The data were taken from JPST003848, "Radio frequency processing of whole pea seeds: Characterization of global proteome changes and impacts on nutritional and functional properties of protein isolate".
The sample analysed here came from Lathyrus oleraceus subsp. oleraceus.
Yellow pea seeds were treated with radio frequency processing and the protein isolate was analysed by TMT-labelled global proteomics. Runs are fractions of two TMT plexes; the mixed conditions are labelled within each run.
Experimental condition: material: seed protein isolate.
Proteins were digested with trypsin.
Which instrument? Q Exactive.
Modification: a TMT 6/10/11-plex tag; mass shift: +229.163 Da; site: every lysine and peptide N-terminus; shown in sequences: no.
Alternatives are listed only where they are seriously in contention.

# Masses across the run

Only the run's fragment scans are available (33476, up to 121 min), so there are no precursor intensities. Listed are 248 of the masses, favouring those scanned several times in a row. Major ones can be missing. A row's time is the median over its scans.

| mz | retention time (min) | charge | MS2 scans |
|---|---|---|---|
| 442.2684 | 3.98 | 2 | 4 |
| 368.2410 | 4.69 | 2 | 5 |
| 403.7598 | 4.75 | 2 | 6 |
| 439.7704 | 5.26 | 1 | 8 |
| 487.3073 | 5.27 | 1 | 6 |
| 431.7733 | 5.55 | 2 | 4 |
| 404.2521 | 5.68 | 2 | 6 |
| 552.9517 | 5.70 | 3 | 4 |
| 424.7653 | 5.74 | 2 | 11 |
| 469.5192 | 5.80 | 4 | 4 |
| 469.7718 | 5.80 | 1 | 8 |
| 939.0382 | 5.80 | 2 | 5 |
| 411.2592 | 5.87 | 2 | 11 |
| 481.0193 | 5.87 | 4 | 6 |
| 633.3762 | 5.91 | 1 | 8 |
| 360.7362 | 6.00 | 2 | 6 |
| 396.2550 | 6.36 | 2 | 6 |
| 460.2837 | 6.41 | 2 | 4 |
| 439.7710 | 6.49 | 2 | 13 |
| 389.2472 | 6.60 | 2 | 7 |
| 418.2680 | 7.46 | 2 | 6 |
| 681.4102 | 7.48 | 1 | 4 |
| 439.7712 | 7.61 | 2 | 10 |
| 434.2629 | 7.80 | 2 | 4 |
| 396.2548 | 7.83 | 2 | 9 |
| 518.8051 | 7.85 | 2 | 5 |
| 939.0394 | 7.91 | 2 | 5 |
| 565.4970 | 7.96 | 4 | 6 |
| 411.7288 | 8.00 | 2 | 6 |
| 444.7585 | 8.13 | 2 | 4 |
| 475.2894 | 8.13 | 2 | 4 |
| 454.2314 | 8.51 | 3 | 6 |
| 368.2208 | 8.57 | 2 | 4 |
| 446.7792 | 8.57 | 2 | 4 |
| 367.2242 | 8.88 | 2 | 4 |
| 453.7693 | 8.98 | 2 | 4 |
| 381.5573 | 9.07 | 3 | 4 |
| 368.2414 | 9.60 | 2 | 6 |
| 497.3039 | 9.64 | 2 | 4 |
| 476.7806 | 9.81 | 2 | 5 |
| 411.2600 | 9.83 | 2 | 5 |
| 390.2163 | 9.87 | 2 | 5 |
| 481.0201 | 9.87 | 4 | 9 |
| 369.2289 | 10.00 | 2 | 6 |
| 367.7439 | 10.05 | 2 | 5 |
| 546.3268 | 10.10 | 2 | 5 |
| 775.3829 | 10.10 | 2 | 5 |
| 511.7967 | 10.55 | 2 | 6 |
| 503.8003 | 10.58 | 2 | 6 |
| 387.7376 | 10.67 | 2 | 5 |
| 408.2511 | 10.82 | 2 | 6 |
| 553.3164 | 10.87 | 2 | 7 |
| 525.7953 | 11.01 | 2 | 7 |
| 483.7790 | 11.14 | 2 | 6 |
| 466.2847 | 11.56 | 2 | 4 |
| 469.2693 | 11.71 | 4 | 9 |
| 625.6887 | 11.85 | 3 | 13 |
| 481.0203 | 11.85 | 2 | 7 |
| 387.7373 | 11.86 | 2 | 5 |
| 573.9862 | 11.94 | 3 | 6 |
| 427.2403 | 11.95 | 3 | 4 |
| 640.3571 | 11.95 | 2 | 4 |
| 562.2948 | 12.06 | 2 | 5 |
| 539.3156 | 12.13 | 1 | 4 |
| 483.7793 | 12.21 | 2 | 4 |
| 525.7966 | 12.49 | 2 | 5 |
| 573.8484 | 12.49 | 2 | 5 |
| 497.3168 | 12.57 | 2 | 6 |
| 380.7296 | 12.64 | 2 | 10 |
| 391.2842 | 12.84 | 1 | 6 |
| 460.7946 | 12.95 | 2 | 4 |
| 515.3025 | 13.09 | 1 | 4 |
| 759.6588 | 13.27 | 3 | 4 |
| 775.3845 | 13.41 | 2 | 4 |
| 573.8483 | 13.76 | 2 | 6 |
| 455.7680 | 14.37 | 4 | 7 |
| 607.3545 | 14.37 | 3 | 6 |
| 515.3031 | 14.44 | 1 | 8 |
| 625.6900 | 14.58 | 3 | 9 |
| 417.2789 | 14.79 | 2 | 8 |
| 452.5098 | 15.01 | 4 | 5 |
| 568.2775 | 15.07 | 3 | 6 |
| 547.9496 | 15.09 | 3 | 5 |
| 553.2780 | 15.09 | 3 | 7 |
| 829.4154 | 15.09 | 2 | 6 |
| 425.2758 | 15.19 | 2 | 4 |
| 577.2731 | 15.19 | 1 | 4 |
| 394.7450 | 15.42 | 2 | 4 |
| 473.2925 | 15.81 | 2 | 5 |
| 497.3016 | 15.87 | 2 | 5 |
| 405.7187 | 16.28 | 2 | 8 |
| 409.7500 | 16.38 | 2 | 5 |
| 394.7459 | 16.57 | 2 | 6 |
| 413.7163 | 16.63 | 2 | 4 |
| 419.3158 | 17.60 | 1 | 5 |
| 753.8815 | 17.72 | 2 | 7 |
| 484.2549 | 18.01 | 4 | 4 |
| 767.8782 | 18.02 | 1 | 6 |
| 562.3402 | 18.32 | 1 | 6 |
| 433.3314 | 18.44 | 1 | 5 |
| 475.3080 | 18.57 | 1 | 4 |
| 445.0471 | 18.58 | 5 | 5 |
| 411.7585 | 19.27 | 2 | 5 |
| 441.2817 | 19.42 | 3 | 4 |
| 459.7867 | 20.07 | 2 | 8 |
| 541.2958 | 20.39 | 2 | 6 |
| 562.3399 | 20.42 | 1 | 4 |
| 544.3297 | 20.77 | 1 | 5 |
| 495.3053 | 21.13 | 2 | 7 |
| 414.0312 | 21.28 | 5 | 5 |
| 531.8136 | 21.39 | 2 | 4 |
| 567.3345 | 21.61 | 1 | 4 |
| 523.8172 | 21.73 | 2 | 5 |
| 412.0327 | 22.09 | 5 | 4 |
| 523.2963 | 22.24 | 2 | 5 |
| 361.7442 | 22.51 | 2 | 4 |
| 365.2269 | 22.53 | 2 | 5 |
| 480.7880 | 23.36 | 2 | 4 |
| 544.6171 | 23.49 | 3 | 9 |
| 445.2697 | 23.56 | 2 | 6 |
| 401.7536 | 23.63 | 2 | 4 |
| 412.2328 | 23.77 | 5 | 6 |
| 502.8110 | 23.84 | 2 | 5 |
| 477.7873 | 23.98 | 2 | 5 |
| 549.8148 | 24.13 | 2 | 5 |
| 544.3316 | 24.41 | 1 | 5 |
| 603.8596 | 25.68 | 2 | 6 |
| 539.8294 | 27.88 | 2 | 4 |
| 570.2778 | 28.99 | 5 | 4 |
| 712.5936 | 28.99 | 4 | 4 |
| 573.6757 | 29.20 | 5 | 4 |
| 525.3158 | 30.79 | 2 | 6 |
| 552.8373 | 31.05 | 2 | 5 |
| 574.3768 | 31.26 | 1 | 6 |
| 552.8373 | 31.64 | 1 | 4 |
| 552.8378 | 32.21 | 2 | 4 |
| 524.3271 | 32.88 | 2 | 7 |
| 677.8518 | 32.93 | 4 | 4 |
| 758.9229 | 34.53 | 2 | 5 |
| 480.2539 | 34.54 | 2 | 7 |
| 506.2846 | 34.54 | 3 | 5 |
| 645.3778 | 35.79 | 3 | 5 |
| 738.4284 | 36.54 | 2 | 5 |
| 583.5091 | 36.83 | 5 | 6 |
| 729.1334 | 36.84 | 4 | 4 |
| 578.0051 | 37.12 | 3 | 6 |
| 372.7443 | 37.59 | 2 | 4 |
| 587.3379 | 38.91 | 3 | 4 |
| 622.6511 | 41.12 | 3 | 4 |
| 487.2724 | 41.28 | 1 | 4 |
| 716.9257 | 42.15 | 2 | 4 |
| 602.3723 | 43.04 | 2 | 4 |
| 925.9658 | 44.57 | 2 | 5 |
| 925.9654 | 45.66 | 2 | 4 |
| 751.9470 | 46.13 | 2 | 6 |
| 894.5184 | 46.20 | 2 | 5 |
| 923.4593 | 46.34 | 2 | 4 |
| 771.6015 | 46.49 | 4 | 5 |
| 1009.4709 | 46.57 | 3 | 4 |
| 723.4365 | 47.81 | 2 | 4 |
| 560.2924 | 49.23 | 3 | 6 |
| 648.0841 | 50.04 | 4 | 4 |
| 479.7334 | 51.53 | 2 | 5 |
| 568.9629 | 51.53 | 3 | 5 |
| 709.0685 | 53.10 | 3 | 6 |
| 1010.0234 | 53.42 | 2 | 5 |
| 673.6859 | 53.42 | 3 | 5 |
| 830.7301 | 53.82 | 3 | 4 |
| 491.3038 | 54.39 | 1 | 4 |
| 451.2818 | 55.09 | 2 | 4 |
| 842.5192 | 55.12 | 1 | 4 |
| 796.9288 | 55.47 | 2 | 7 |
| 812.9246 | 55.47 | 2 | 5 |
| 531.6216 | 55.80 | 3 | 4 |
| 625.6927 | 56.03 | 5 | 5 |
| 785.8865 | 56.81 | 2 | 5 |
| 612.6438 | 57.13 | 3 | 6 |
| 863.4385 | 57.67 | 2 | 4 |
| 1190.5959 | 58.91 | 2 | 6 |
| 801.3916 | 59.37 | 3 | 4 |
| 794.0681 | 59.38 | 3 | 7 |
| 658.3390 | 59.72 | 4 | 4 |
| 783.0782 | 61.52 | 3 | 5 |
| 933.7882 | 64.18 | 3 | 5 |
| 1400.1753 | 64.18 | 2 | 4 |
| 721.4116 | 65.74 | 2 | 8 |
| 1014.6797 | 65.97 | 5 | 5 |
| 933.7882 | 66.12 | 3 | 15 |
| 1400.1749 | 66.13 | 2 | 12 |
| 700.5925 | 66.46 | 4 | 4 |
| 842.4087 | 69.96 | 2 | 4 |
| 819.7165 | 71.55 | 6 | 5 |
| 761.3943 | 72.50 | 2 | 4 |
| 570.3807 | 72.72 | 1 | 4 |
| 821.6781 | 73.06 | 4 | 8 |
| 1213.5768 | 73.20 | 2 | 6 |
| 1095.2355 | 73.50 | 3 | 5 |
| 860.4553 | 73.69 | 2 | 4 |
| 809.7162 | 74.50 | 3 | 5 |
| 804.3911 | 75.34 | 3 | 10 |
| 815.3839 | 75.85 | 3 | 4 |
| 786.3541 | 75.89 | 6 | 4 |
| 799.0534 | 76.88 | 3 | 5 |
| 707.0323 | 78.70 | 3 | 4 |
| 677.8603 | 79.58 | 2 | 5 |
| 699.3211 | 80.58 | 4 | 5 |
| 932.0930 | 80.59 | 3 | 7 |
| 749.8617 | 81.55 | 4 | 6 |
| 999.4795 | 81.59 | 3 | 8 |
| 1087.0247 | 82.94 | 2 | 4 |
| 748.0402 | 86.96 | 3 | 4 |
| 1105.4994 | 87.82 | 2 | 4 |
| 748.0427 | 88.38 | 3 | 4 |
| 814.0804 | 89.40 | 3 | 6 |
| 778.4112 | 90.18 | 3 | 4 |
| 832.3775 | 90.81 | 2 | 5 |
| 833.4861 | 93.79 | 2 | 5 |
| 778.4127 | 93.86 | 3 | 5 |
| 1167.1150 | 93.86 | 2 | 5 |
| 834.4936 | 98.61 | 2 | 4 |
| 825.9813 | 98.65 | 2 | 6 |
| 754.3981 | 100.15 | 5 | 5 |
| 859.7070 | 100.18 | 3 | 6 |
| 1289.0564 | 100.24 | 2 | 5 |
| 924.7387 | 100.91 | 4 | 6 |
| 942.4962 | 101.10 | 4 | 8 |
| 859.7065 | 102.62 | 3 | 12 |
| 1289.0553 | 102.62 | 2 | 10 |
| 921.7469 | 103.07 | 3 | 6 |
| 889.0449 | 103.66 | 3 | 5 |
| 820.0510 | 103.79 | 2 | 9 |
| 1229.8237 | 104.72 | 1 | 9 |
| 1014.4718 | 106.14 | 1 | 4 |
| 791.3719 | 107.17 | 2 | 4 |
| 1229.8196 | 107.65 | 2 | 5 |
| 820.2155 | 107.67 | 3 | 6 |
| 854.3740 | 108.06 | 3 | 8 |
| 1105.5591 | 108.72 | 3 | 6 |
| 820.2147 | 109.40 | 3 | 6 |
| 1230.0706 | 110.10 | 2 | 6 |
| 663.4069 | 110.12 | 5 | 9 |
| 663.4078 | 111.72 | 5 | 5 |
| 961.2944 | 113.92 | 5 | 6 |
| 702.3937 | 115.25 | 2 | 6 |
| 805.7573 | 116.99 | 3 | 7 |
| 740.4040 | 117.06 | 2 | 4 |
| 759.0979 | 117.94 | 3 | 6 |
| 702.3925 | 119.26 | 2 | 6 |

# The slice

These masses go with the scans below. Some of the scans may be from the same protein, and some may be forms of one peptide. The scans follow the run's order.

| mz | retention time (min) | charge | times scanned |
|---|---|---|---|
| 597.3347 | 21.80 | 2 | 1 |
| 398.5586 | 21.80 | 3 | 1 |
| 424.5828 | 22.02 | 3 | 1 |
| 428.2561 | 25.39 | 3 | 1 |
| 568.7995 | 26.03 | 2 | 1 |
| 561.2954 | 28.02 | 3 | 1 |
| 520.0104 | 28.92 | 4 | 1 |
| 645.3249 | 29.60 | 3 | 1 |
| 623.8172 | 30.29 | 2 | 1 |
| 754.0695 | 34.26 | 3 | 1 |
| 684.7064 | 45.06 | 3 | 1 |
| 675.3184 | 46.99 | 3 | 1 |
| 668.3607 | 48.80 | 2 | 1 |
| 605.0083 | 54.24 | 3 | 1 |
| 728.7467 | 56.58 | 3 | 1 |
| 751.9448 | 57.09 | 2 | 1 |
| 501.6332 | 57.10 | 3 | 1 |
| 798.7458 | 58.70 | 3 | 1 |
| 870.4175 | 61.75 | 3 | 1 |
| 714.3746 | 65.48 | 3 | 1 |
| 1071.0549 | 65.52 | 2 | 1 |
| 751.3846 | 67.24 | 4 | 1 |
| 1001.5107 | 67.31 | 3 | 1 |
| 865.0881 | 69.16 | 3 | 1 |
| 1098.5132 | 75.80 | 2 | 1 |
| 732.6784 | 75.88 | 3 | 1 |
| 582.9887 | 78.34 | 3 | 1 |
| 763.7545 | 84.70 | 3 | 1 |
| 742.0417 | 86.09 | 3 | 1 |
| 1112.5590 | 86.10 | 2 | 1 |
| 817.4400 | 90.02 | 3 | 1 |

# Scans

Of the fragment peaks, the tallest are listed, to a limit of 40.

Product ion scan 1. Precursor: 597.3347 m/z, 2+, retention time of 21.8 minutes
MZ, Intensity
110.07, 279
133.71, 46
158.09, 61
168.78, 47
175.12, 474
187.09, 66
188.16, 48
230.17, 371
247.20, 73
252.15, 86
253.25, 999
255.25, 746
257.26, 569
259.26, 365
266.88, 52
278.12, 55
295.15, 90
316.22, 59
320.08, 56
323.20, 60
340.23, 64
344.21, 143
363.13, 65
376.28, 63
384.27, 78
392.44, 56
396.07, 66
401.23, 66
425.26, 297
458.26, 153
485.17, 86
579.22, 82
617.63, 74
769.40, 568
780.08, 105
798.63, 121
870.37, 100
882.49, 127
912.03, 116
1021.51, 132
Best hit: NGGPVDIHR [0.98]
Peak assignments: 175.12 is y1, 425.26 is y3, 344.21 is b1, 401.23 is b2, 458.26 is b3, 769.40 is b6, 882.49 is b7, 158.09 is y1-NH3, 295.15 is y2-NH3, 316.22 is a1, 110.07 is imm. H, 230.17 is cleaved tag

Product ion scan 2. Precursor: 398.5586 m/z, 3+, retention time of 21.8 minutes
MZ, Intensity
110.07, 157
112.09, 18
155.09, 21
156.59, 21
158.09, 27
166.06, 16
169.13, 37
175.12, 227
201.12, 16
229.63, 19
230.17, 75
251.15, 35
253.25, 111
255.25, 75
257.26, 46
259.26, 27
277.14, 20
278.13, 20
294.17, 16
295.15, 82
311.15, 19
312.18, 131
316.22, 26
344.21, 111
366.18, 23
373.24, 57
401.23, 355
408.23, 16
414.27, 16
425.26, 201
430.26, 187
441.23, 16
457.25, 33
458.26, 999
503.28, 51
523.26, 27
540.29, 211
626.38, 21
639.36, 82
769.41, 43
The same neutral mass as scan 1, at another charge and at about the same time. Shared peaks include that scan's b1, b2, b3, b6, y1 and y3.
Best hit: NGGPVDIHR [0.99]
Peak assignments: 175.12 is y1, 312.18 is y2, 156.59 is y2^2, 425.26 is y3, 540.29 is y4, 639.36 is y5, 344.21 is b1, 401.23 is b2, 458.26 is b3, 769.41 is b6, 158.09 is y1-NH3, 294.17 is y2-H2O, 295.15 is y2-NH3, 408.23 is y3-NH3, 523.26 is y4-NH3, 441.23 is b3-NH3, 316.22 is a1, 373.24 is a2, 430.26 is a3, 251.15 is internal IH, 366.18 is internal DIH, 110.07 is imm. H, 112.09 is imm. R-NH3, 230.17 is cleaved tag

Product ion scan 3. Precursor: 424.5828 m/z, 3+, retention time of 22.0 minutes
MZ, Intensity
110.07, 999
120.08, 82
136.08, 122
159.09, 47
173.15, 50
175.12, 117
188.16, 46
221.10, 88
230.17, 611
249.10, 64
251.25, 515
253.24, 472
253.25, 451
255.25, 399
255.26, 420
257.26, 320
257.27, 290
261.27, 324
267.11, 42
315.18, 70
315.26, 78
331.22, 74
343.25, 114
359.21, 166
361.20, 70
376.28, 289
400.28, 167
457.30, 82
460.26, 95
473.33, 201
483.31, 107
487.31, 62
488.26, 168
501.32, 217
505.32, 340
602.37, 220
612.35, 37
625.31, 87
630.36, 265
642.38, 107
Best hit: IGTEHEK [0.95]
Peak assignments: 376.28 is y1, 505.32 is y2, 642.38 is y3, 343.25 is b1, 400.28 is b2, 501.32 is b3, 630.36 is b4, 487.31 is y2-H2O, 483.31 is b3-H2O, 612.35 is b4-H2O, 315.26 is a1, 473.33 is a3, 602.37 is a4, 110.07 is imm. H, 230.17 is cleaved tag

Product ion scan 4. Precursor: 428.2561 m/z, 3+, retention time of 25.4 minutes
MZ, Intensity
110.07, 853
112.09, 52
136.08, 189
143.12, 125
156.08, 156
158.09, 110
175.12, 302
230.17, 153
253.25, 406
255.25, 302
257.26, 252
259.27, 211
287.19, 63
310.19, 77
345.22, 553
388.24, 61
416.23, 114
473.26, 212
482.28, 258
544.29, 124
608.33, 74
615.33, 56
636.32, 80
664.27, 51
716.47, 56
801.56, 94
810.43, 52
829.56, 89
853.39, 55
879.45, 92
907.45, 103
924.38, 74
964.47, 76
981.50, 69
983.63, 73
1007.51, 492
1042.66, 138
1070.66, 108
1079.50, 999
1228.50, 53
Best hit: EKLPGSGH [0.98]
Peak assignments: 156.08 is y1, 716.47 is b2, 829.56 is b3, 983.63 is b5, 1070.66 is b6, 801.56 is a3, 1042.66 is a6, 110.07 is imm. H, 230.17 is cleaved tag

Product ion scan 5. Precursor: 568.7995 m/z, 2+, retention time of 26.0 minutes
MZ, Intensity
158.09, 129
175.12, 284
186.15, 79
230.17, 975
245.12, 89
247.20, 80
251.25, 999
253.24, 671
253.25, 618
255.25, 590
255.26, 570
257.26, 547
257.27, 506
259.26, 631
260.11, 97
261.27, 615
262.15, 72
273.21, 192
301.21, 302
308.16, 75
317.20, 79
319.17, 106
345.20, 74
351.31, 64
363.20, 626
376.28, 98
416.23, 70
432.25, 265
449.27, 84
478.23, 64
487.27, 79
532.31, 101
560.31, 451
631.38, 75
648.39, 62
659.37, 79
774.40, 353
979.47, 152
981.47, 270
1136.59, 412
Best hit: AMQVDTSR [0.99]
Peak assignments: 175.12 is y1, 262.15 is y2, 363.20 is y3, 478.23 is y4, 301.21 is b1, 432.25 is b2, 560.31 is b3, 659.37 is b4, 774.40 is b5, 158.09 is y1-NH3, 245.12 is y2-NH3, 273.21 is a1, 532.31 is a3, 631.38 is a4, 1136.59 is precursor, 230.17 is cleaved tag

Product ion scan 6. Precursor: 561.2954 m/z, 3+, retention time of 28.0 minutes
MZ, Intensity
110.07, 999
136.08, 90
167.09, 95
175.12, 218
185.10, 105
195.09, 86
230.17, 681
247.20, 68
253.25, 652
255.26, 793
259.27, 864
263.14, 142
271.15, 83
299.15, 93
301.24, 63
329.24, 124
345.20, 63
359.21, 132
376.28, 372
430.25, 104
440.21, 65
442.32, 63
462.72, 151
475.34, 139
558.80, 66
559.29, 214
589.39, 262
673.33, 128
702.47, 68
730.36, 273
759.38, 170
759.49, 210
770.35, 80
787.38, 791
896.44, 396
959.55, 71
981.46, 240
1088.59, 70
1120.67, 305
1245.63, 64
Best hit: RGIGSTGEEEYVR [0.90]
Peak assignments: 175.12 is y1, 558.80 is b9^2, 1245.63 is b10, 136.08 is imm. Y, 230.17 is cleaved tag
Looks chimeric with: EAENGGHGINVK, 3+, precursor 561.65. Ions: 376.28 is y1, 430.25 is b2, 475.34 is y2, 559.29 is b3, 589.39 is y3, 673.33 is b4, 702.47 is y4, 730.36 is b5, 759.49 is y5, 787.38 is b6, 981.46 is b8

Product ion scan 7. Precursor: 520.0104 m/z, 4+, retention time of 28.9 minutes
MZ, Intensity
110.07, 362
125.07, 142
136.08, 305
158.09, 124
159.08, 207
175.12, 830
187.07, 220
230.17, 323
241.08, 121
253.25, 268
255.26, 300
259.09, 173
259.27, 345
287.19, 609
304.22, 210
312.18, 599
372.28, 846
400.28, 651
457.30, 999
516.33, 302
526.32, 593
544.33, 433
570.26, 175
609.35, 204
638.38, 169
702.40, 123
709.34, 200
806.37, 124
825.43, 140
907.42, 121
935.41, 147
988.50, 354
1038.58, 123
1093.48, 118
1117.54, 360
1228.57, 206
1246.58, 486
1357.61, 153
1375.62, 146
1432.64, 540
Best hit: GIGSTGEEEYVREEHR [0.99]
Peak assignments: 175.12 is y1, 312.18 is y2, 570.26 is y4, 825.43 is y6, 988.50 is y7, 1117.54 is y8, 1246.58 is y9, 1375.62 is y10, 1432.64 is y11, 287.19 is b1, 400.28 is b2, 457.30 is b3, 544.33 is b4, 702.40 is b6, 158.09 is y1-NH3, 709.34 is y5-NH3, 1228.57 is y9-H2O, 1357.61 is y10-H2O, 526.32 is b4-H2O, 372.28 is a2, 516.33 is a4, 159.08 is internal TG, 187.07 is internal GE, 241.08 is internal EE-H2O, 259.09 is internal EE, 110.07 is imm. H, 136.08 is imm. Y, 230.17 is cleaved tag

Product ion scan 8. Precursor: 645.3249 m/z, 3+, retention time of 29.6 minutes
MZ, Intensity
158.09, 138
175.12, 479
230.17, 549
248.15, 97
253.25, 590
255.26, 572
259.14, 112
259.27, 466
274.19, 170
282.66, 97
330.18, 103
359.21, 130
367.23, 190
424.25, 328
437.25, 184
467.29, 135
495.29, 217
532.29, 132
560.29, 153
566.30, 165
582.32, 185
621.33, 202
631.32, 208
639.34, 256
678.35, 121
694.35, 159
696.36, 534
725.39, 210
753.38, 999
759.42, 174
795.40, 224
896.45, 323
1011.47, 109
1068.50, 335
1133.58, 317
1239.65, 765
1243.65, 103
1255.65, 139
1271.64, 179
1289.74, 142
Best hit: HGASGGGIGN[Deamidated]TTQEYVR [0.99]
Peak assignments: 175.12 is y1, 274.19 is y2, 437.25 is y3, 566.30 is y4, 694.35 is y5, 795.40 is y6, 896.45 is y7, 1011.47 is y8, 1068.50 is y9, 367.23 is b1, 424.25 is b2, 495.29 is b3, 248.15 is b3^2, 582.32 is b4, 639.34 is b5, 696.36 is b6, 753.38 is b7, 158.09 is y1-NH3, 282.66 is b4-H2O^2, 621.33 is b5-H2O, 678.35 is b6-H2O, 467.29 is a3, 725.39 is a7, 230.17 is cleaved tag

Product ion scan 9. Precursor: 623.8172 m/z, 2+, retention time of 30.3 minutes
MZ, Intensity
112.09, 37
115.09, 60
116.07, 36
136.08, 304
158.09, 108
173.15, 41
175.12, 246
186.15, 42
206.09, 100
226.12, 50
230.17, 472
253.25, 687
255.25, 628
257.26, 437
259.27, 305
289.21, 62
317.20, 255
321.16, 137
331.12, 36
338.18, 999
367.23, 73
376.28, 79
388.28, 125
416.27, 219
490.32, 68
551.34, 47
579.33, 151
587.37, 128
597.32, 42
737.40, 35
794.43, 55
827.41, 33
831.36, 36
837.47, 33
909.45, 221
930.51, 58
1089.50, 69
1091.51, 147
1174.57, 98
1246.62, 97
Best hit: SVYTGGDYR [0.99]
Peak assignments: 175.12 is y1, 338.18 is y2, 831.36 is y7, 317.20 is b1, 416.27 is b2, 579.33 is b3, 737.40 is b5, 794.43 is b6, 909.45 is b7, 158.09 is y1-NH3, 321.16 is y2-NH3, 289.21 is a1, 388.28 is a2, 551.34 is a3, 1246.62 is precursor, 331.12 is internal TGGD, 112.09 is imm. R-NH3, 136.08 is imm. Y, 230.17 is cleaved tag

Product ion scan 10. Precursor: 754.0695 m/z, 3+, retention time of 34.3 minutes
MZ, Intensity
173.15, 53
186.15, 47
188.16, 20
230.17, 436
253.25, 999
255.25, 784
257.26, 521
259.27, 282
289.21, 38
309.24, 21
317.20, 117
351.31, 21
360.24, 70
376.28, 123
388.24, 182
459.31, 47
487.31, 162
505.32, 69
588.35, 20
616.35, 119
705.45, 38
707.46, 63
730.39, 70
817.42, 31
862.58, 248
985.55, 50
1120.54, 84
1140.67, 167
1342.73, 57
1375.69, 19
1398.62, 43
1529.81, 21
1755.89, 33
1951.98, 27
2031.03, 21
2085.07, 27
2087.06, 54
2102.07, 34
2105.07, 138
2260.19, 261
Best hit: SAVENSTSDYDKEK [0.99]
Peak assignments: 376.28 is y1, 505.32 is y2, 862.58 is y3, 1140.67 is y5, 1342.73 is y7, 317.20 is b1, 388.24 is b2, 487.31 is b3, 616.35 is b4, 730.39 is b5, 817.42 is b6, 1120.54 is b9, 1398.62 is b11, 1755.89 is b12, 289.21 is a1, 360.24 is a2, 459.31 is a3, 588.35 is a4, 2260.19 is precursor, 230.17 is cleaved tag

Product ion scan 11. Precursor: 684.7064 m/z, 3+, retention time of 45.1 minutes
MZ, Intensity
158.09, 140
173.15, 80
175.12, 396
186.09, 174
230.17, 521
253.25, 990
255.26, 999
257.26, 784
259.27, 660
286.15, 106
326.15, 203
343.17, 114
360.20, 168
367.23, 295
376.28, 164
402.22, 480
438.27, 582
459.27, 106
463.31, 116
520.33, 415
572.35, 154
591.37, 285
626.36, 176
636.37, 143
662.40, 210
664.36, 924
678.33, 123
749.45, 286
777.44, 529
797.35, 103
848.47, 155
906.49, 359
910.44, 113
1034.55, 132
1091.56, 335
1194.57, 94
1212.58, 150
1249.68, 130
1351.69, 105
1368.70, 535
Best hit: HAPEIEQGLADAAGSK [0.90]
Peak assignments: 376.28 is y1, 463.31 is y2, 520.33 is y3, 591.37 is y4, 662.40 is y5, 848.47 is y7, 367.23 is b1, 438.27 is b2, 664.36 is b4, 777.44 is b5, 906.49 is b6, 1034.55 is b7, 1091.56 is b8, 636.37 is a4, 749.45 is a5, 230.17 is cleaved tag

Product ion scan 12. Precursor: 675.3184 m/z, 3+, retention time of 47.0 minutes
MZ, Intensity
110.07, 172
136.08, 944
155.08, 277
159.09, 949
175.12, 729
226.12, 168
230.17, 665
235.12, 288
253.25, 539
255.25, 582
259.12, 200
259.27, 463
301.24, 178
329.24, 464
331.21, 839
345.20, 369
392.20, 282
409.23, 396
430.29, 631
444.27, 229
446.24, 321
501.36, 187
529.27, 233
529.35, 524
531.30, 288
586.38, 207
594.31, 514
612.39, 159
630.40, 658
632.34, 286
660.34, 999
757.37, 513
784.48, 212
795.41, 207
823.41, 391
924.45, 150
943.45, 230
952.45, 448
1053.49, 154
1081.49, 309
Best hit: DVSEYEEWYGQPHR [0.99]
Peak assignments: 175.12 is y1, 409.23 is y3, 594.31 is y5, 757.37 is y6, 943.45 is y7, 345.20 is b1, 444.27 is b2, 531.30 is b3, 660.34 is b4, 823.41 is b5, 952.45 is b6, 1081.49 is b7, 392.20 is y3-NH3, 632.34 is a4, 795.41 is a5, 924.45 is a6, 1053.49 is a7, 226.12 is internal QP, 235.12 is internal PH, 136.08 is imm. Y, 159.09 is imm. W, 230.17 is cleaved tag
Looks chimeric with: VTVTPGATDDQIM[Oxidation]DGVR, 3+, precursor 674.01. Ions: 331.21 is y3, 430.29 is b2, 446.24 is y4, 529.35 is b3, 630.40 is b4, 784.48 is b6

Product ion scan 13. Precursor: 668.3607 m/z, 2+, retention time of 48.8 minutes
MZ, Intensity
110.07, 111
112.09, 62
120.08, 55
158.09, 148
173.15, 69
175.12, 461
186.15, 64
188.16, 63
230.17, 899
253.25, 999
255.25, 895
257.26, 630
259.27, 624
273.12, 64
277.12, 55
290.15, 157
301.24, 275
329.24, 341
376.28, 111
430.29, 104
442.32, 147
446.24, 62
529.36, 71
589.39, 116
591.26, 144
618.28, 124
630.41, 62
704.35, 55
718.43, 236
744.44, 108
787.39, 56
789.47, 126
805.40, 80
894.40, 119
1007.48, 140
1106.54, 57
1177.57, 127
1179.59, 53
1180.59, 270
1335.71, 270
Best hit: VIFEAAGEDR [0.99]
Peak assignments: 175.12 is y1, 290.15 is y2, 618.28 is y6, 894.40 is y8, 1007.48 is y9, 329.24 is b1, 442.32 is b2, 589.39 is b3, 718.43 is b4, 789.47 is b5, 158.09 is y1-NH3, 273.12 is y2-NH3, 301.24 is a1, 1335.71 is precursor, 112.09 is imm. R-NH3, 120.08 is imm. F, 230.17 is cleaved tag

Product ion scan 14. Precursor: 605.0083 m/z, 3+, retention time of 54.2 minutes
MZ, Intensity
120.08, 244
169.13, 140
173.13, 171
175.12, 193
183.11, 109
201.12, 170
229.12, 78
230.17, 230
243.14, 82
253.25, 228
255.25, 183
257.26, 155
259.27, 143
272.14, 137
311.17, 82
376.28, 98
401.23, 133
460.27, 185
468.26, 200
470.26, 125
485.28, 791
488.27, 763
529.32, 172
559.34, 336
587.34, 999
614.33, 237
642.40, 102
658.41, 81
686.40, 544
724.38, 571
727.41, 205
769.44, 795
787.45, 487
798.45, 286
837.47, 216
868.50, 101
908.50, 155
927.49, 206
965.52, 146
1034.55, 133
Best hit: GNSVVTVEALEPVNR [0.99]
Peak assignments: 175.12 is y1, 485.28 is y4, 614.33 is y5, 727.41 is y6, 798.45 is y7, 927.49 is y8, 401.23 is b2, 488.27 is b3, 587.34 is b4, 686.40 is b5, 787.45 is b6, 272.14 is y2-NH3, 468.26 is y4-NH3, 470.26 is b3-H2O, 769.44 is b6-H2O, 868.50 is b7-H2O, 460.27 is a3, 559.34 is a4, 658.41 is a5, 173.13 is internal VT-CO, 183.11 is internal VT-H2O, 201.12 is internal VT, 229.12 is internal VE, 243.14 is internal LE, 311.17 is internal PVN, 230.17 is cleaved tag

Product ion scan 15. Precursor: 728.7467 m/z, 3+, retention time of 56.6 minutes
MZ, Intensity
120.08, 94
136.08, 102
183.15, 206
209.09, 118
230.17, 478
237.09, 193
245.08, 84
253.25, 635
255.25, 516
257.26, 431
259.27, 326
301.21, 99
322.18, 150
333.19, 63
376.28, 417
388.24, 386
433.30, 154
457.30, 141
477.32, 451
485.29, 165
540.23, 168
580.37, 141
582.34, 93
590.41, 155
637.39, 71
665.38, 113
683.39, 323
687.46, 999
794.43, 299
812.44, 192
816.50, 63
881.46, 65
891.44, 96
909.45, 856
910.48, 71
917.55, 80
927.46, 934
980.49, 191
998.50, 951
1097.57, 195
Best hit: ASPPTEDAVVATEPLTK [0.99]
Peak assignments: 376.28 is y1, 477.32 is y2, 590.41 is y3, 687.46 is y4, 816.50 is y5, 917.55 is y6, 301.21 is b1, 388.24 is b2, 485.29 is b3, 582.34 is b4, 683.39 is b5, 812.44 is b6, 927.46 is b7, 998.50 is b8, 1097.57 is b9, 665.38 is b5-H2O, 909.45 is b7-H2O, 980.49 is b8-H2O, 457.30 is a3, 245.08 is internal ED, 540.23 is internal PPTED, 230.17 is cleaved tag

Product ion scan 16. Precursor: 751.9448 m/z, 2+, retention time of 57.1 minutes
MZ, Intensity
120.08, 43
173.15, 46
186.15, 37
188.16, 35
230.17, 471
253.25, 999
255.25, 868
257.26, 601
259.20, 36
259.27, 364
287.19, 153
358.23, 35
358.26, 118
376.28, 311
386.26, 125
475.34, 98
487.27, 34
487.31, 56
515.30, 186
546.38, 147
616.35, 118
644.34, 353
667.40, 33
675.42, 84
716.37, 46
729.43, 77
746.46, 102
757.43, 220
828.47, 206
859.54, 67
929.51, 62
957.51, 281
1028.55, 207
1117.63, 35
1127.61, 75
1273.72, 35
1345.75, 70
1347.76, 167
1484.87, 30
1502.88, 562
Best hit: GVEELAEAVK [0.99]
Peak assignments: 376.28 is y1, 475.34 is y2, 546.38 is y3, 675.42 is y4, 746.46 is y5, 859.54 is y6, 1117.63 is y8, 287.19 is b1, 386.26 is b2, 515.30 is b3, 644.34 is b4, 757.43 is b5, 828.47 is b6, 957.51 is b7, 1028.55 is b8, 1127.61 is b9, 729.43 is y5-NH3, 259.20 is a1, 358.26 is a2, 487.31 is a3, 616.35 is a4, 929.51 is a7, 1502.88 is precursor, 230.17 is cleaved tag

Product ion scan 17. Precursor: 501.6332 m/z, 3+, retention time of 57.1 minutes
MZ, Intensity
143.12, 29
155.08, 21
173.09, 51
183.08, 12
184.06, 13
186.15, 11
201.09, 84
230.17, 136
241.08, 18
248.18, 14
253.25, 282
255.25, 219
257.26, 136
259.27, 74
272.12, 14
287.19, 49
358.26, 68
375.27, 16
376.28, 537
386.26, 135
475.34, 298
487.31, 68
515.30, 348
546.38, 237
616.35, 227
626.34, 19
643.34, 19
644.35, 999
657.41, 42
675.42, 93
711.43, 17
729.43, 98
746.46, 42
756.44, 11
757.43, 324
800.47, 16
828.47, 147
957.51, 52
The same neutral mass as scan 16, in a different charge state and at about the same time. Recurring here: scan 16's b5, b6, b7, y1, y2, y3, y4 and y5.
Best hit: GVEELAEAVK [0.99]
Peak assignments: 376.28 is y1, 475.34 is y2, 546.38 is y3, 675.42 is y4, 746.46 is y5, 287.19 is b1, 386.26 is b2, 515.30 is b3, 644.35 is b4, 757.43 is b5, 828.47 is b6, 957.51 is b7, 657.41 is y4-H2O, 729.43 is y5-NH3, 626.34 is b4-H2O, 358.26 is a2, 487.31 is a3, 616.35 is a4, 800.47 is a6, 173.09 is internal AE-CO, 183.08 is internal AE-H2O, 201.09 is internal AE, 272.12 is internal AEA, 230.17 is cleaved tag

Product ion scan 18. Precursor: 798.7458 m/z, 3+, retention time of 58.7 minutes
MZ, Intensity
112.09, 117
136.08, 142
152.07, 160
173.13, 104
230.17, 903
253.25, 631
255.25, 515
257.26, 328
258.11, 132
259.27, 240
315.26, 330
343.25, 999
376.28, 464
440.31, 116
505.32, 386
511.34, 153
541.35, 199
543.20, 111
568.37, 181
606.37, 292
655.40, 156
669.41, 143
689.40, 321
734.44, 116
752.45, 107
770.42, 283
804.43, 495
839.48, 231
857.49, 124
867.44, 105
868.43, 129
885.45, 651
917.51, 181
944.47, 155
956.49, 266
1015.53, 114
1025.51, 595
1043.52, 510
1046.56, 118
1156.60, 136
Best hit: LPTNDDASLQEIDM[Oxidation]TEK [0.99]
Peak assignments: 376.28 is y1, 505.32 is y2, 606.37 is y3, 868.43 is y5, 343.25 is b1, 440.31 is b2, 541.35 is b3, 655.40 is b4, 770.42 is b5, 885.45 is b6, 956.49 is b7, 1043.52 is b8, 1156.60 is b9, 689.40 is y4-CH4SO, 804.43 is y5-CH4SO, 917.51 is y6-CH4SO, 1046.56 is y7-CH4SO, 867.44 is b6-H2O, 1025.51 is b8-H2O, 315.26 is a1, 1015.53 is a8, 258.11 is internal QE, 543.20 is internal PTNDD, 230.17 is cleaved tag

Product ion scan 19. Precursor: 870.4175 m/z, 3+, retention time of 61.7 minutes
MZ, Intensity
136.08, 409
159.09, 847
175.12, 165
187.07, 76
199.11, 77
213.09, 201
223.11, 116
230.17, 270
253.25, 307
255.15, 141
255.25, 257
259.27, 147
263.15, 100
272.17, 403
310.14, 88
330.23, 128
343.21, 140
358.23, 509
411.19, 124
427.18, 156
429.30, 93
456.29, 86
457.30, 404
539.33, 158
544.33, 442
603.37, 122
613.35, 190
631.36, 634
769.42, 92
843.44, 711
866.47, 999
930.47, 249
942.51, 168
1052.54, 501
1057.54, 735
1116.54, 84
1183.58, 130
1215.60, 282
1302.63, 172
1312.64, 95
Best hit: QVSSPDVDWSYGEPTEM[Oxidation]LAPR [0.99]
Peak assignments: 175.12 is y1, 272.17 is y2, 343.21 is y3, 456.29 is y4, 930.47 is y8, 1116.54 is y10, 358.23 is b1, 457.30 is b2, 544.33 is b3, 631.36 is b4, 843.44 is b6, 942.51 is b7, 1057.54 is b8, 255.15 is y2-NH3, 539.33 is y5-CH4SO, 769.42 is y7-CH4SO, 866.47 is y8-CH4SO, 1052.54 is y10-CH4SO, 1215.60 is y11-CH4SO, 1302.63 is y12-CH4SO, 613.35 is b4-H2O, 1312.64 is b10-H2O, 330.23 is a1, 429.30 is a2, 603.37 is a4, 187.07 is internal GE, 199.11 is internal PT, 213.09 is internal PD, 427.18 is internal PDVD, 136.08 is imm. Y, 159.09 is imm. W, 230.17 is cleaved tag

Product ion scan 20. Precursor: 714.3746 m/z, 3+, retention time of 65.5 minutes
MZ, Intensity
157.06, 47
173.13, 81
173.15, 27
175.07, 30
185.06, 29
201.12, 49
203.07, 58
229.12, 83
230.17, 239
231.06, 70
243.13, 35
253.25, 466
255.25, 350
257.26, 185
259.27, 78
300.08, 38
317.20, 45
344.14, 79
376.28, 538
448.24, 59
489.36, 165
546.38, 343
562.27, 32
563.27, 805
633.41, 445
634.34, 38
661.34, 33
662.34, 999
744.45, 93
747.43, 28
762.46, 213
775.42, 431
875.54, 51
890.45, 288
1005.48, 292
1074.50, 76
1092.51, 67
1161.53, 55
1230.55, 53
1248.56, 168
Best hit: SMDVLDDSSSLESGIK [0.99]
Peak assignments: 376.28 is y1, 489.36 is y2, 546.38 is y3, 633.41 is y4, 762.46 is y5, 875.54 is y6, 317.20 is b1, 448.24 is b2, 563.27 is b3, 662.34 is b4, 775.42 is b5, 890.45 is b6, 1005.48 is b7, 1092.51 is b8, 744.45 is y5-H2O, 1074.50 is b8-H2O, 1161.53 is b9-H2O, 1248.56 is b10-H2O, 634.34 is a4, 747.43 is a5, 157.06 is internal SS-H2O, 173.13 is internal SL-CO, 175.07 is internal SS, 185.06 is internal DS-H2O, 201.12 is internal SL, 203.07 is internal DS, 229.12 is internal LD, 231.06 is internal DD, 243.13 is internal LE, 344.14 is internal LDD, 230.17 is cleaved tag

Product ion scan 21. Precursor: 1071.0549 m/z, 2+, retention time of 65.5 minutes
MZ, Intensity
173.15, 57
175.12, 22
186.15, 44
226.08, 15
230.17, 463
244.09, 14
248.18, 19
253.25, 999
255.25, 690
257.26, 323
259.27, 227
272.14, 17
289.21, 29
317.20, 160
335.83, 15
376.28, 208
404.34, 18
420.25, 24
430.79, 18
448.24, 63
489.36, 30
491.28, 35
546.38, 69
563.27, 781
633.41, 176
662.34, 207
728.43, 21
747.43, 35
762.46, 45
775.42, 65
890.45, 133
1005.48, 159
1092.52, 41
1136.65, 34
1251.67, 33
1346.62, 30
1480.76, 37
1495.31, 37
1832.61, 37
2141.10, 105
The same neutral mass as scan 20, at another charge and at about the same time. Shared peaks include scan 20's b6, b7, b8, y1, y2, y3, y4 and y5.
Best hit: SMDVLDDSSSLESGIK [0.99]
Peak assignments: 376.28 is y1, 489.36 is y2, 546.38 is y3, 633.41 is y4, 762.46 is y5, 1251.67 is y10, 317.20 is b1, 448.24 is b2, 563.27 is b3, 662.34 is b4, 775.42 is b5, 890.45 is b6, 1005.48 is b7, 1092.52 is b8, 289.21 is a1, 420.25 is a2, 747.43 is a5, 2141.10 is precursor, 230.17 is cleaved tag

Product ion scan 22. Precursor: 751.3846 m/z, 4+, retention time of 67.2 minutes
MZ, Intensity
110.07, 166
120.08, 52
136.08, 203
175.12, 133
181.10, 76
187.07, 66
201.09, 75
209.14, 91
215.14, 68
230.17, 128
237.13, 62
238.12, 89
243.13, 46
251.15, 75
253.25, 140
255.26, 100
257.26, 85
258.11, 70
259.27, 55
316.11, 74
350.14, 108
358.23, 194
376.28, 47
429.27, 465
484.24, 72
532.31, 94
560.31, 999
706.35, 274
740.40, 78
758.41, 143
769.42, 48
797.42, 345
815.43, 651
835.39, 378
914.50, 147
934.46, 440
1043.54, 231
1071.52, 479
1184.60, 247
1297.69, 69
Best hit: QAMPTGVELAEGEYILHVEGTASSQR [0.99]
Peak assignments: 175.12 is y1, 706.35 is y7, 835.39 is y8, 934.46 is y9, 1071.52 is y10, 1184.60 is y11, 1297.69 is y12, 358.23 is b1, 429.27 is b2, 560.31 is b3, 758.41 is b5, 815.43 is b6, 914.50 is b7, 1043.54 is b8, 740.40 is b5-H2O, 797.42 is b6-H2O, 532.31 is a3, 187.07 is internal EG, 201.09 is internal AE, 209.14 is internal HV-CO, 215.14 is internal EL-CO, 237.13 is internal HV, 243.13 is internal EL, 251.15 is internal LH, 258.11 is internal AEG, 316.11 is internal EGE, 350.14 is internal GEY, 484.24 is internal PTGVE, 110.07 is imm. H, 136.08 is imm. Y, 230.17 is cleaved tag

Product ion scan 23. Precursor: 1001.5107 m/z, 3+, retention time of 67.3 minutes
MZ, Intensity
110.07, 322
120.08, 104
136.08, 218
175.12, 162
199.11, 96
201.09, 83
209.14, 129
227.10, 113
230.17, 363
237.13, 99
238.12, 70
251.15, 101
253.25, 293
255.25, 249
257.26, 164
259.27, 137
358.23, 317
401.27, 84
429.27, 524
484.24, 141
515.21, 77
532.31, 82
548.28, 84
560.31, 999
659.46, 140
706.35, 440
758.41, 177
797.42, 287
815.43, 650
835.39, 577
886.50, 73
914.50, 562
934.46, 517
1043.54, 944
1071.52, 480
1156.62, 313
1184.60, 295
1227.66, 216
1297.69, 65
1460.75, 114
Same neutral mass as scan 22, at another charge and at about the same time. Shared peaks include that scan's b8, y1, y7, y8, y9, y10, y11 and y12.
Best hit: QAMPTGVELAEGEYILHVEGTASSQR [0.99]
Peak assignments: 175.12 is y1, 548.28 is y5, 706.35 is y7, 835.39 is y8, 934.46 is y9, 1071.52 is y10, 1184.60 is y11, 1297.69 is y12, 1460.75 is y13, 358.23 is b1, 429.27 is b2, 560.31 is b3, 758.41 is b5, 815.43 is b6, 914.50 is b7, 1043.54 is b8, 1156.62 is b9, 1227.66 is b10, 797.42 is b6-H2O, 401.27 is a2, 532.31 is a3, 886.50 is a7, 199.11 is internal PT, 201.09 is internal AE, 209.14 is internal HV-CO, 237.13 is internal HV, 251.15 is internal LH, 484.24 is internal PTGVE, 110.07 is imm. H, 136.08 is imm. Y, 230.17 is cleaved tag

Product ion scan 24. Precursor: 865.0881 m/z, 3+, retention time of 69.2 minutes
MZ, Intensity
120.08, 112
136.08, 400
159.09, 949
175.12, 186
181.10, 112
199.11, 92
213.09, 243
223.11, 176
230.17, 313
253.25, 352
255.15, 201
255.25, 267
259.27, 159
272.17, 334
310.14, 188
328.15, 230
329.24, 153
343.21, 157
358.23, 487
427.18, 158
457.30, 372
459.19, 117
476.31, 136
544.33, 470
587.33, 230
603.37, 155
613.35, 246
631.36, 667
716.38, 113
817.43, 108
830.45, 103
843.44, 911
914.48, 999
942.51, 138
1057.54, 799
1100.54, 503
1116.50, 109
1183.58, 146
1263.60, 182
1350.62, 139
Relative to scan 19, the neutral mass is about 15.99 Da lighter. Recurring here: that scan's b3, b4, b6, b7, b8, y1, y2 and y3. Moved by the same mass: that scan's y8 to 914.48, y10 to 1100.54.
Best hit: QVSSPDVDWSYGEPTEMLAPR [0.99]
Peak assignments: 175.12 is y1, 272.17 is y2, 343.21 is y3, 587.33 is y5, 716.38 is y6, 817.43 is y7, 914.48 is y8, 1100.54 is y10, 1263.60 is y11, 358.23 is b1, 457.30 is b2, 544.33 is b3, 631.36 is b4, 843.44 is b6, 942.51 is b7, 1057.54 is b8, 255.15 is y2-NH3, 613.35 is b4-H2O, 603.37 is a4, 181.10 is internal PT-H2O, 199.11 is internal PT, 213.09 is internal PD, 310.14 is internal EPT-H2O, 328.15 is internal EPT, 427.18 is internal PDVD, 459.19 is internal PTEM, 136.08 is imm. Y, 159.09 is imm. W, 230.17 is cleaved tag

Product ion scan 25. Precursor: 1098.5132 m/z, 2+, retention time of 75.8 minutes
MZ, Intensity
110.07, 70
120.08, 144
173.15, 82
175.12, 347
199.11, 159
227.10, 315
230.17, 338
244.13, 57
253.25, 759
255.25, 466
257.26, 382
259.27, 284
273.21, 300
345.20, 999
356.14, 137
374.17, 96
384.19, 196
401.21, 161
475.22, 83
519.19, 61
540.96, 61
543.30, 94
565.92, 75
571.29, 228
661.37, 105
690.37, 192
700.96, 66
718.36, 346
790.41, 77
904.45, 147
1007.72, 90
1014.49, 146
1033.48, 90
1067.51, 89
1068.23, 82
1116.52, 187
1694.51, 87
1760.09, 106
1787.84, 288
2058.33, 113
Best hit: DPEFWEM[Oxidation]PEEFLPER [0.99]
Peak assignments: 175.12 is y1, 401.21 is y3, 661.37 is y5, 790.41 is y6, 345.20 is b1, 571.29 is b3, 718.36 is b4, 904.45 is b5, 1033.48 is b6, 384.19 is y3-NH3, 1116.52 is b7-CH4SO, 543.30 is a3, 690.37 is a4, 356.14 is internal PEE, 374.17 is internal PEF, 120.08 is imm. F, 230.17 is cleaved tag

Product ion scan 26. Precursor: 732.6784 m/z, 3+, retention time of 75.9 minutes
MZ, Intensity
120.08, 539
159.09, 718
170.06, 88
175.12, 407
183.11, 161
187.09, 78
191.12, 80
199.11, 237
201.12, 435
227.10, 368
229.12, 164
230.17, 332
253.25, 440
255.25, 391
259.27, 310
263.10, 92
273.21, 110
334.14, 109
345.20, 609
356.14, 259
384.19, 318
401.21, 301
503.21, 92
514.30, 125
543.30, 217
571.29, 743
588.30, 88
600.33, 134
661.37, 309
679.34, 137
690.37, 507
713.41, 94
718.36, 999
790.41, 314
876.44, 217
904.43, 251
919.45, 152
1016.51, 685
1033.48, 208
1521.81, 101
Same neutral mass as scan 25, in a different charge state and at about the same time. The peaks in common include that scan's b1, b3, b4, b6, y1, y3, y5 and y6.
Best hit: DPEFWEM[Oxidation]PEEFLPER [0.99]
Peak assignments: 175.12 is y1, 401.21 is y3, 514.30 is y4, 661.37 is y5, 790.41 is y6, 919.45 is y7, 1016.51 is y8, 345.20 is b1, 571.29 is b3, 718.36 is b4, 1033.48 is b6, 384.19 is y3-NH3, 543.30 is a3, 690.37 is a4, 199.11 is internal PE-CO, 227.10 is internal PE, 356.14 is internal PEE, 503.21 is internal PEEF, 120.08 is imm. F, 159.09 is imm. W, 230.17 is cleaved tag

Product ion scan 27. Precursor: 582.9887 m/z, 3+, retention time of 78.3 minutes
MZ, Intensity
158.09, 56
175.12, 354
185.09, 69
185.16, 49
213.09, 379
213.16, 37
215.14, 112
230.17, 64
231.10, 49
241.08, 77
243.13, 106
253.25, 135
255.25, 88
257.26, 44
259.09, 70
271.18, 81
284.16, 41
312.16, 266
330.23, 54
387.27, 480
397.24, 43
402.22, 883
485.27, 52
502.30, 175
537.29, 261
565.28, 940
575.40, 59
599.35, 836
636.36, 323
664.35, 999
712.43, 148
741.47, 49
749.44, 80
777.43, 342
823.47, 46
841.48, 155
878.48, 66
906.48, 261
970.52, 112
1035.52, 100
Best hit: GDYVLEELPDVLR [0.99]
Peak assignments: 175.12 is y1, 387.27 is y3, 502.30 is y4, 599.35 is y5, 712.43 is y6, 841.48 is y7, 970.52 is y8, 402.22 is b2, 565.28 is b3, 664.35 is b4, 777.43 is b5, 906.48 is b6, 1035.52 is b7, 158.09 is y1-NH3, 271.18 is y2-NH3, 485.27 is y4-NH3, 823.47 is y7-H2O, 537.29 is a3, 636.36 is a4, 749.44 is a5, 878.48 is a6, 185.09 is internal PD-CO, 185.16 is internal VL-CO, 213.09 is internal PD, 213.16 is internal VL, 215.14 is internal LE-CO, 231.10 is internal EE-CO, 241.08 is internal EE-H2O, 243.13 is internal LE, 259.09 is internal EE, 312.16 is internal PDV, 230.17 is cleaved tag

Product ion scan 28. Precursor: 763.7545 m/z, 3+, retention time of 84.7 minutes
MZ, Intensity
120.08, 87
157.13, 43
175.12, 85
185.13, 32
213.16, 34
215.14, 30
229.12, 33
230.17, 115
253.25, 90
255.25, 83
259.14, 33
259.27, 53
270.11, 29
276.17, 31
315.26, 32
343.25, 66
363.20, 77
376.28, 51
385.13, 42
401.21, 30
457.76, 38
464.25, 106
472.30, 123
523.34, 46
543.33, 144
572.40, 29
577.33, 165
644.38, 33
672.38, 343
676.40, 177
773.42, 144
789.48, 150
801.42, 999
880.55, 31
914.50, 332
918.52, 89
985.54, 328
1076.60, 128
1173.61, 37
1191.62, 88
Best hit: IEAEELALDGTEIVITSTR [0.99]
Peak assignments: 175.12 is y1, 276.17 is y2, 363.20 is y3, 464.25 is y4, 577.33 is y5, 676.40 is y6, 789.48 is y7, 918.52 is y8, 1076.60 is y10, 1191.62 is y11, 343.25 is b1, 472.30 is b2, 543.33 is b3, 672.38 is b4, 801.42 is b5, 914.50 is b6, 985.54 is b7, 259.14 is y2-NH3, 1173.61 is y11-H2O, 315.26 is a1, 644.38 is a4, 773.42 is a5, 157.13 is internal LA-CO, 185.13 is internal LA, 213.16 is internal IV, 215.14 is internal IT, 229.12 is internal LD, 230.17 is cleaved tag

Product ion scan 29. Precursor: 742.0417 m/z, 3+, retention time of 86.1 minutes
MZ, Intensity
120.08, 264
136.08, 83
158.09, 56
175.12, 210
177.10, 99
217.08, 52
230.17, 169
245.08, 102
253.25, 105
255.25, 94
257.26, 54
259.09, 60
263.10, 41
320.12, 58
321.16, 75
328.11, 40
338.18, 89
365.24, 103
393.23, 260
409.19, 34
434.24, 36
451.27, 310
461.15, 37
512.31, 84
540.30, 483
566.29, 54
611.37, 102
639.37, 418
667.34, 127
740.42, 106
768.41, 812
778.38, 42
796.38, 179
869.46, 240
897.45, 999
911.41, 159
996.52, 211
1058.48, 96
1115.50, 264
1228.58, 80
Best hit: YFVEEVIGFDETDLYR [0.99]
Peak assignments: 175.12 is y1, 338.18 is y2, 451.27 is y3, 566.29 is y4, 667.34 is y5, 796.38 is y6, 911.41 is y7, 1058.48 is y8, 1115.50 is y9, 1228.58 is y10, 393.23 is b1, 540.30 is b2, 639.37 is b3, 768.41 is b4, 897.45 is b5, 996.52 is b6, 158.09 is y1-NH3, 321.16 is y2-NH3, 434.24 is y3-NH3, 778.38 is y6-H2O, 365.24 is a1, 512.31 is a2, 611.37 is a3, 740.42 is a4, 869.46 is a5, 217.08 is internal TD, 245.08 is internal DE, 259.09 is internal EE, 263.10 is internal FD, 320.12 is internal GFD, 461.15 is internal DETD, 120.08 is imm. F, 136.08 is imm. Y, 230.17 is cleaved tag

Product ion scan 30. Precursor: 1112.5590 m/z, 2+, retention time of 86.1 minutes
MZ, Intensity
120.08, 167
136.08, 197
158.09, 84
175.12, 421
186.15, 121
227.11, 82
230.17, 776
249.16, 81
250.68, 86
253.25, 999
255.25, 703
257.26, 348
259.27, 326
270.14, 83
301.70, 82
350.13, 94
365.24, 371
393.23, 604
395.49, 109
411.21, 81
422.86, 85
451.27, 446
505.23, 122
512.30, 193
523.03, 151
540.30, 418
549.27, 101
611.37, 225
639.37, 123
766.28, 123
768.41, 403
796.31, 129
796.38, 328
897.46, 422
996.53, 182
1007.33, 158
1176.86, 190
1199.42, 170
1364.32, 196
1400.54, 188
Same neutral mass as scan 29, in a different charge state and at about the same time. Recurring here: that scan's b2, b3, b4, b5, b6, y1, y3 and y6.
Best hit: YFVEEVIGFDETDLYR [0.99]
Peak assignments: 175.12 is y1, 451.27 is y3, 796.38 is y6, 393.23 is b1, 540.30 is b2, 639.37 is b3, 768.41 is b4, 897.46 is b5, 996.53 is b6, 158.09 is y1-NH3, 549.27 is y4-NH3, 365.24 is a1, 512.30 is a2, 611.37 is a3, 505.23 is internal FVEE, 120.08 is imm. F, 136.08 is imm. Y, 230.17 is cleaved tag

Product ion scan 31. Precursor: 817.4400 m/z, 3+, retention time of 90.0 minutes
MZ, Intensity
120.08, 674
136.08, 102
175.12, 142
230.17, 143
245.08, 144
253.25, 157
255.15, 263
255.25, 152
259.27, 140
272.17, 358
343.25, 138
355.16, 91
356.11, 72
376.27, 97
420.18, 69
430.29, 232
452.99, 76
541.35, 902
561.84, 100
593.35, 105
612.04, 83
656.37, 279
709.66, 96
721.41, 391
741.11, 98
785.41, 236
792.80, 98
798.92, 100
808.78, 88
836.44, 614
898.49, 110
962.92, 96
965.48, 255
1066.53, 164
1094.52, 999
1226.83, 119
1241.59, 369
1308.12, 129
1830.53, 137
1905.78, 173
Best hit: LSYQDEEFVVLLEN[Deamidated]GVIPR [0.99]
Peak assignments: 175.12 is y1, 272.17 is y2, 541.35 is y5, 656.37 is y6, 785.41 is y7, 898.49 is y8, 343.25 is b1, 430.29 is b2, 593.35 is b3, 721.41 is b4, 836.44 is b5, 965.48 is b6, 1094.52 is b7, 1241.59 is b8, 255.15 is y2-NH3, 1066.53 is a7, 245.08 is internal DE, 120.08 is imm. F, 136.08 is imm. Y, 230.17 is cleaved tag

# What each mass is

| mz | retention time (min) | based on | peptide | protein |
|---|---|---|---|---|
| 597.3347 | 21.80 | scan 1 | NGGPVDIHR | Sucrose-phosphate synthase (A0A9D4X7K4) |
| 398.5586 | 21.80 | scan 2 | NGGPVDIHR | Sucrose-phosphate synthase (A0A9D4X7K4) |
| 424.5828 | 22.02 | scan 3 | IGTEHEK | Glutamate--cysteine ligase (A0A9D4VHD1) |
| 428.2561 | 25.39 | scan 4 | EKLPGSGH | Dehydrin (A0A9D4YMF5) |
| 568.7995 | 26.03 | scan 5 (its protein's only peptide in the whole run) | AMQVDTSR | agpl (rests on one peptide) |
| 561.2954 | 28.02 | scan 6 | RGIGSTGEEEYVR | Dehydrin (A0A9D4YMF5) |
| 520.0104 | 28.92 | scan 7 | GIGSTGEEEYVREEHR | Dehydrin (A0A9D4YMF5) |
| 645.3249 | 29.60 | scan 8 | HGASGGGIGN[Deamidated]TTQEYVR | Dehydrin (A0A9D4YMF5) |
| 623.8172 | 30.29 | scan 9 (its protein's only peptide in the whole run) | SVYTGGDYR | Complex III subunit II (A0A9D4VI25) (rests on one peptide) |
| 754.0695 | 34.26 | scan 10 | SAVENSTSDYDKEK | Chaperonin CPN60-2, mitochondrial (A0A9D5ABC0) |
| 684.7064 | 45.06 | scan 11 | HAPEIEQGLADAAGSK | Probable N-acetyl-gamma-glutamyl-phosphate reductase, chloroplastic (A0A9D5A921) |
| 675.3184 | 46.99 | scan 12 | DVSEYEEWYGQPHR | Probable N-acetyl-gamma-glutamyl-phosphate reductase, chloroplastic (A0A9D5A921) |
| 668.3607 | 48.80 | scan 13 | VIFEAAGEDR | Sucrose-phosphate synthase (A0A9D4X7K4) |
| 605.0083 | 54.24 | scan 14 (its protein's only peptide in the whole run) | GNSVVTVEALEPVNR | Sm protein G (A0A9D4Y9Z0) (rests on one peptide) |
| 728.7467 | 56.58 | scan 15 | ASPPTEDAVVATEPLTK | Glutamate--cysteine ligase (A0A9D4VHD1) |
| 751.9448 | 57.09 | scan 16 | GVEELAEAVK | Chaperonin CPN60-2, mitochondrial (A0A9D5ABC0) |
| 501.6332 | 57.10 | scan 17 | GVEELAEAVK | Chaperonin CPN60-2, mitochondrial (A0A9D5ABC0) |
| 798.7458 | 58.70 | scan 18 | LPTNDDASLQEIDM[Oxidation]TEK | Cytochrome P450 71A1 (A0A9D4WSV0) |
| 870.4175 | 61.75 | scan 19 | QVSSPDVDWSYGEPTEM[Oxidation]LAPR | Sucrose-phosphate synthase (A0A9D4X7K4) |
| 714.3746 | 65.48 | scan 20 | SMDVLDDSSSLESGIK | Uncharacterized protein (A0A9D4XYV0) |
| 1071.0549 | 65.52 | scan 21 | SMDVLDDSSSLESGIK | Uncharacterized protein (A0A9D4XYV0) |
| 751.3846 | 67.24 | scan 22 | QAMPTGVELAEGEYILHVEGTASSQR | Uncharacterized protein (A0A9D4XYV0) |
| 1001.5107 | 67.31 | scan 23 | QAMPTGVELAEGEYILHVEGTASSQR | Uncharacterized protein (A0A9D4XYV0) |
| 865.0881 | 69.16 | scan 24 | QVSSPDVDWSYGEPTEMLAPR | Sucrose-phosphate synthase (A0A9D4X7K4) |
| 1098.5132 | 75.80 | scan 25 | DPEFWEM[Oxidation]PEEFLPER | Cytochrome P450 71A1 (A0A9D4WSV0) |
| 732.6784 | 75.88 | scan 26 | DPEFWEM[Oxidation]PEEFLPER | Cytochrome P450 71A1 (A0A9D4WSV0) |
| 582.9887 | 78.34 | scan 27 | GDYVLEELPDVLR | Uncharacterized protein (A0A9D4XYV0) |
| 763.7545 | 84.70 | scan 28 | IEAEELALDGTEIVITSTR | Sucrose-phosphate synthase (A0A9D4X7K4) |
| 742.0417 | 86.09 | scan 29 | YFVEEVIGFDETDLYR | Sucrose-phosphate synthase (A0A9D4X7K4) |
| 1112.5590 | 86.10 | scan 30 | YFVEEVIGFDETDLYR | Sucrose-phosphate synthase (A0A9D4X7K4) |
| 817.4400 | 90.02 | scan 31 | LSYQDEEFVVLLEN[Deamidated]GVIPR | Probable N-acetyl-gamma-glutamyl-phosphate reductase, chloroplastic (A0A9D5A921) |

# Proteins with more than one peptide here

- Scans 1, 2, 13, 19, 24, 28, 29 and 30: 5 peptides of Sucrose-phosphate synthase (KIW84_041248, A0A9D4X7K4). These scans cover residues 41-56, 226-246, 375-393, 606-614 and 803-812 of its 1065 residues.
- Scans 3 and 15: 2 peptides of Glutamate--cysteine ligase (KIW84_070891, A0A9D4VHD1). These scans cover residues 52-68 and 87-93 of its 499 residues.
- Scans 4, 6, 7 and 8: 4 peptides of Dehydrin (KIW84_011009, A0A9D4YMF5). These scans cover residues 266-282, 286-302 and 317-324 of its 324 residues.
- Scans 10, 16 and 17: 2 peptides of Chaperonin CPN60-2, mitochondrial (KIW84_064624, A0A9D5ABC0). These scans cover residues 50-59 and 382-395 of its 579 residues.
- Scans 11, 12 and 31: 3 peptides of Probable N-acetyl-gamma-glutamyl-phosphate reductase, chloroplastic (KIW84_063014, A0A9D5A921). These scans cover residues 173-186, 278-293 and 332-350 of its 413 residues.
- Scans 18, 25 and 26: 2 peptides of Cytochrome P450 71A1 (KIW84_053466, A0A9D4WSV0). These scans cover residues 339-353 and 403-419 of its 442 residues.
- Scans 20, 21, 22, 23 and 27: 3 peptides of Uncharacterized protein (KIW84_032929, A0A9D4XYV0). These scans cover residues 196-221, 380-392 and 430-445 of its 713 residues.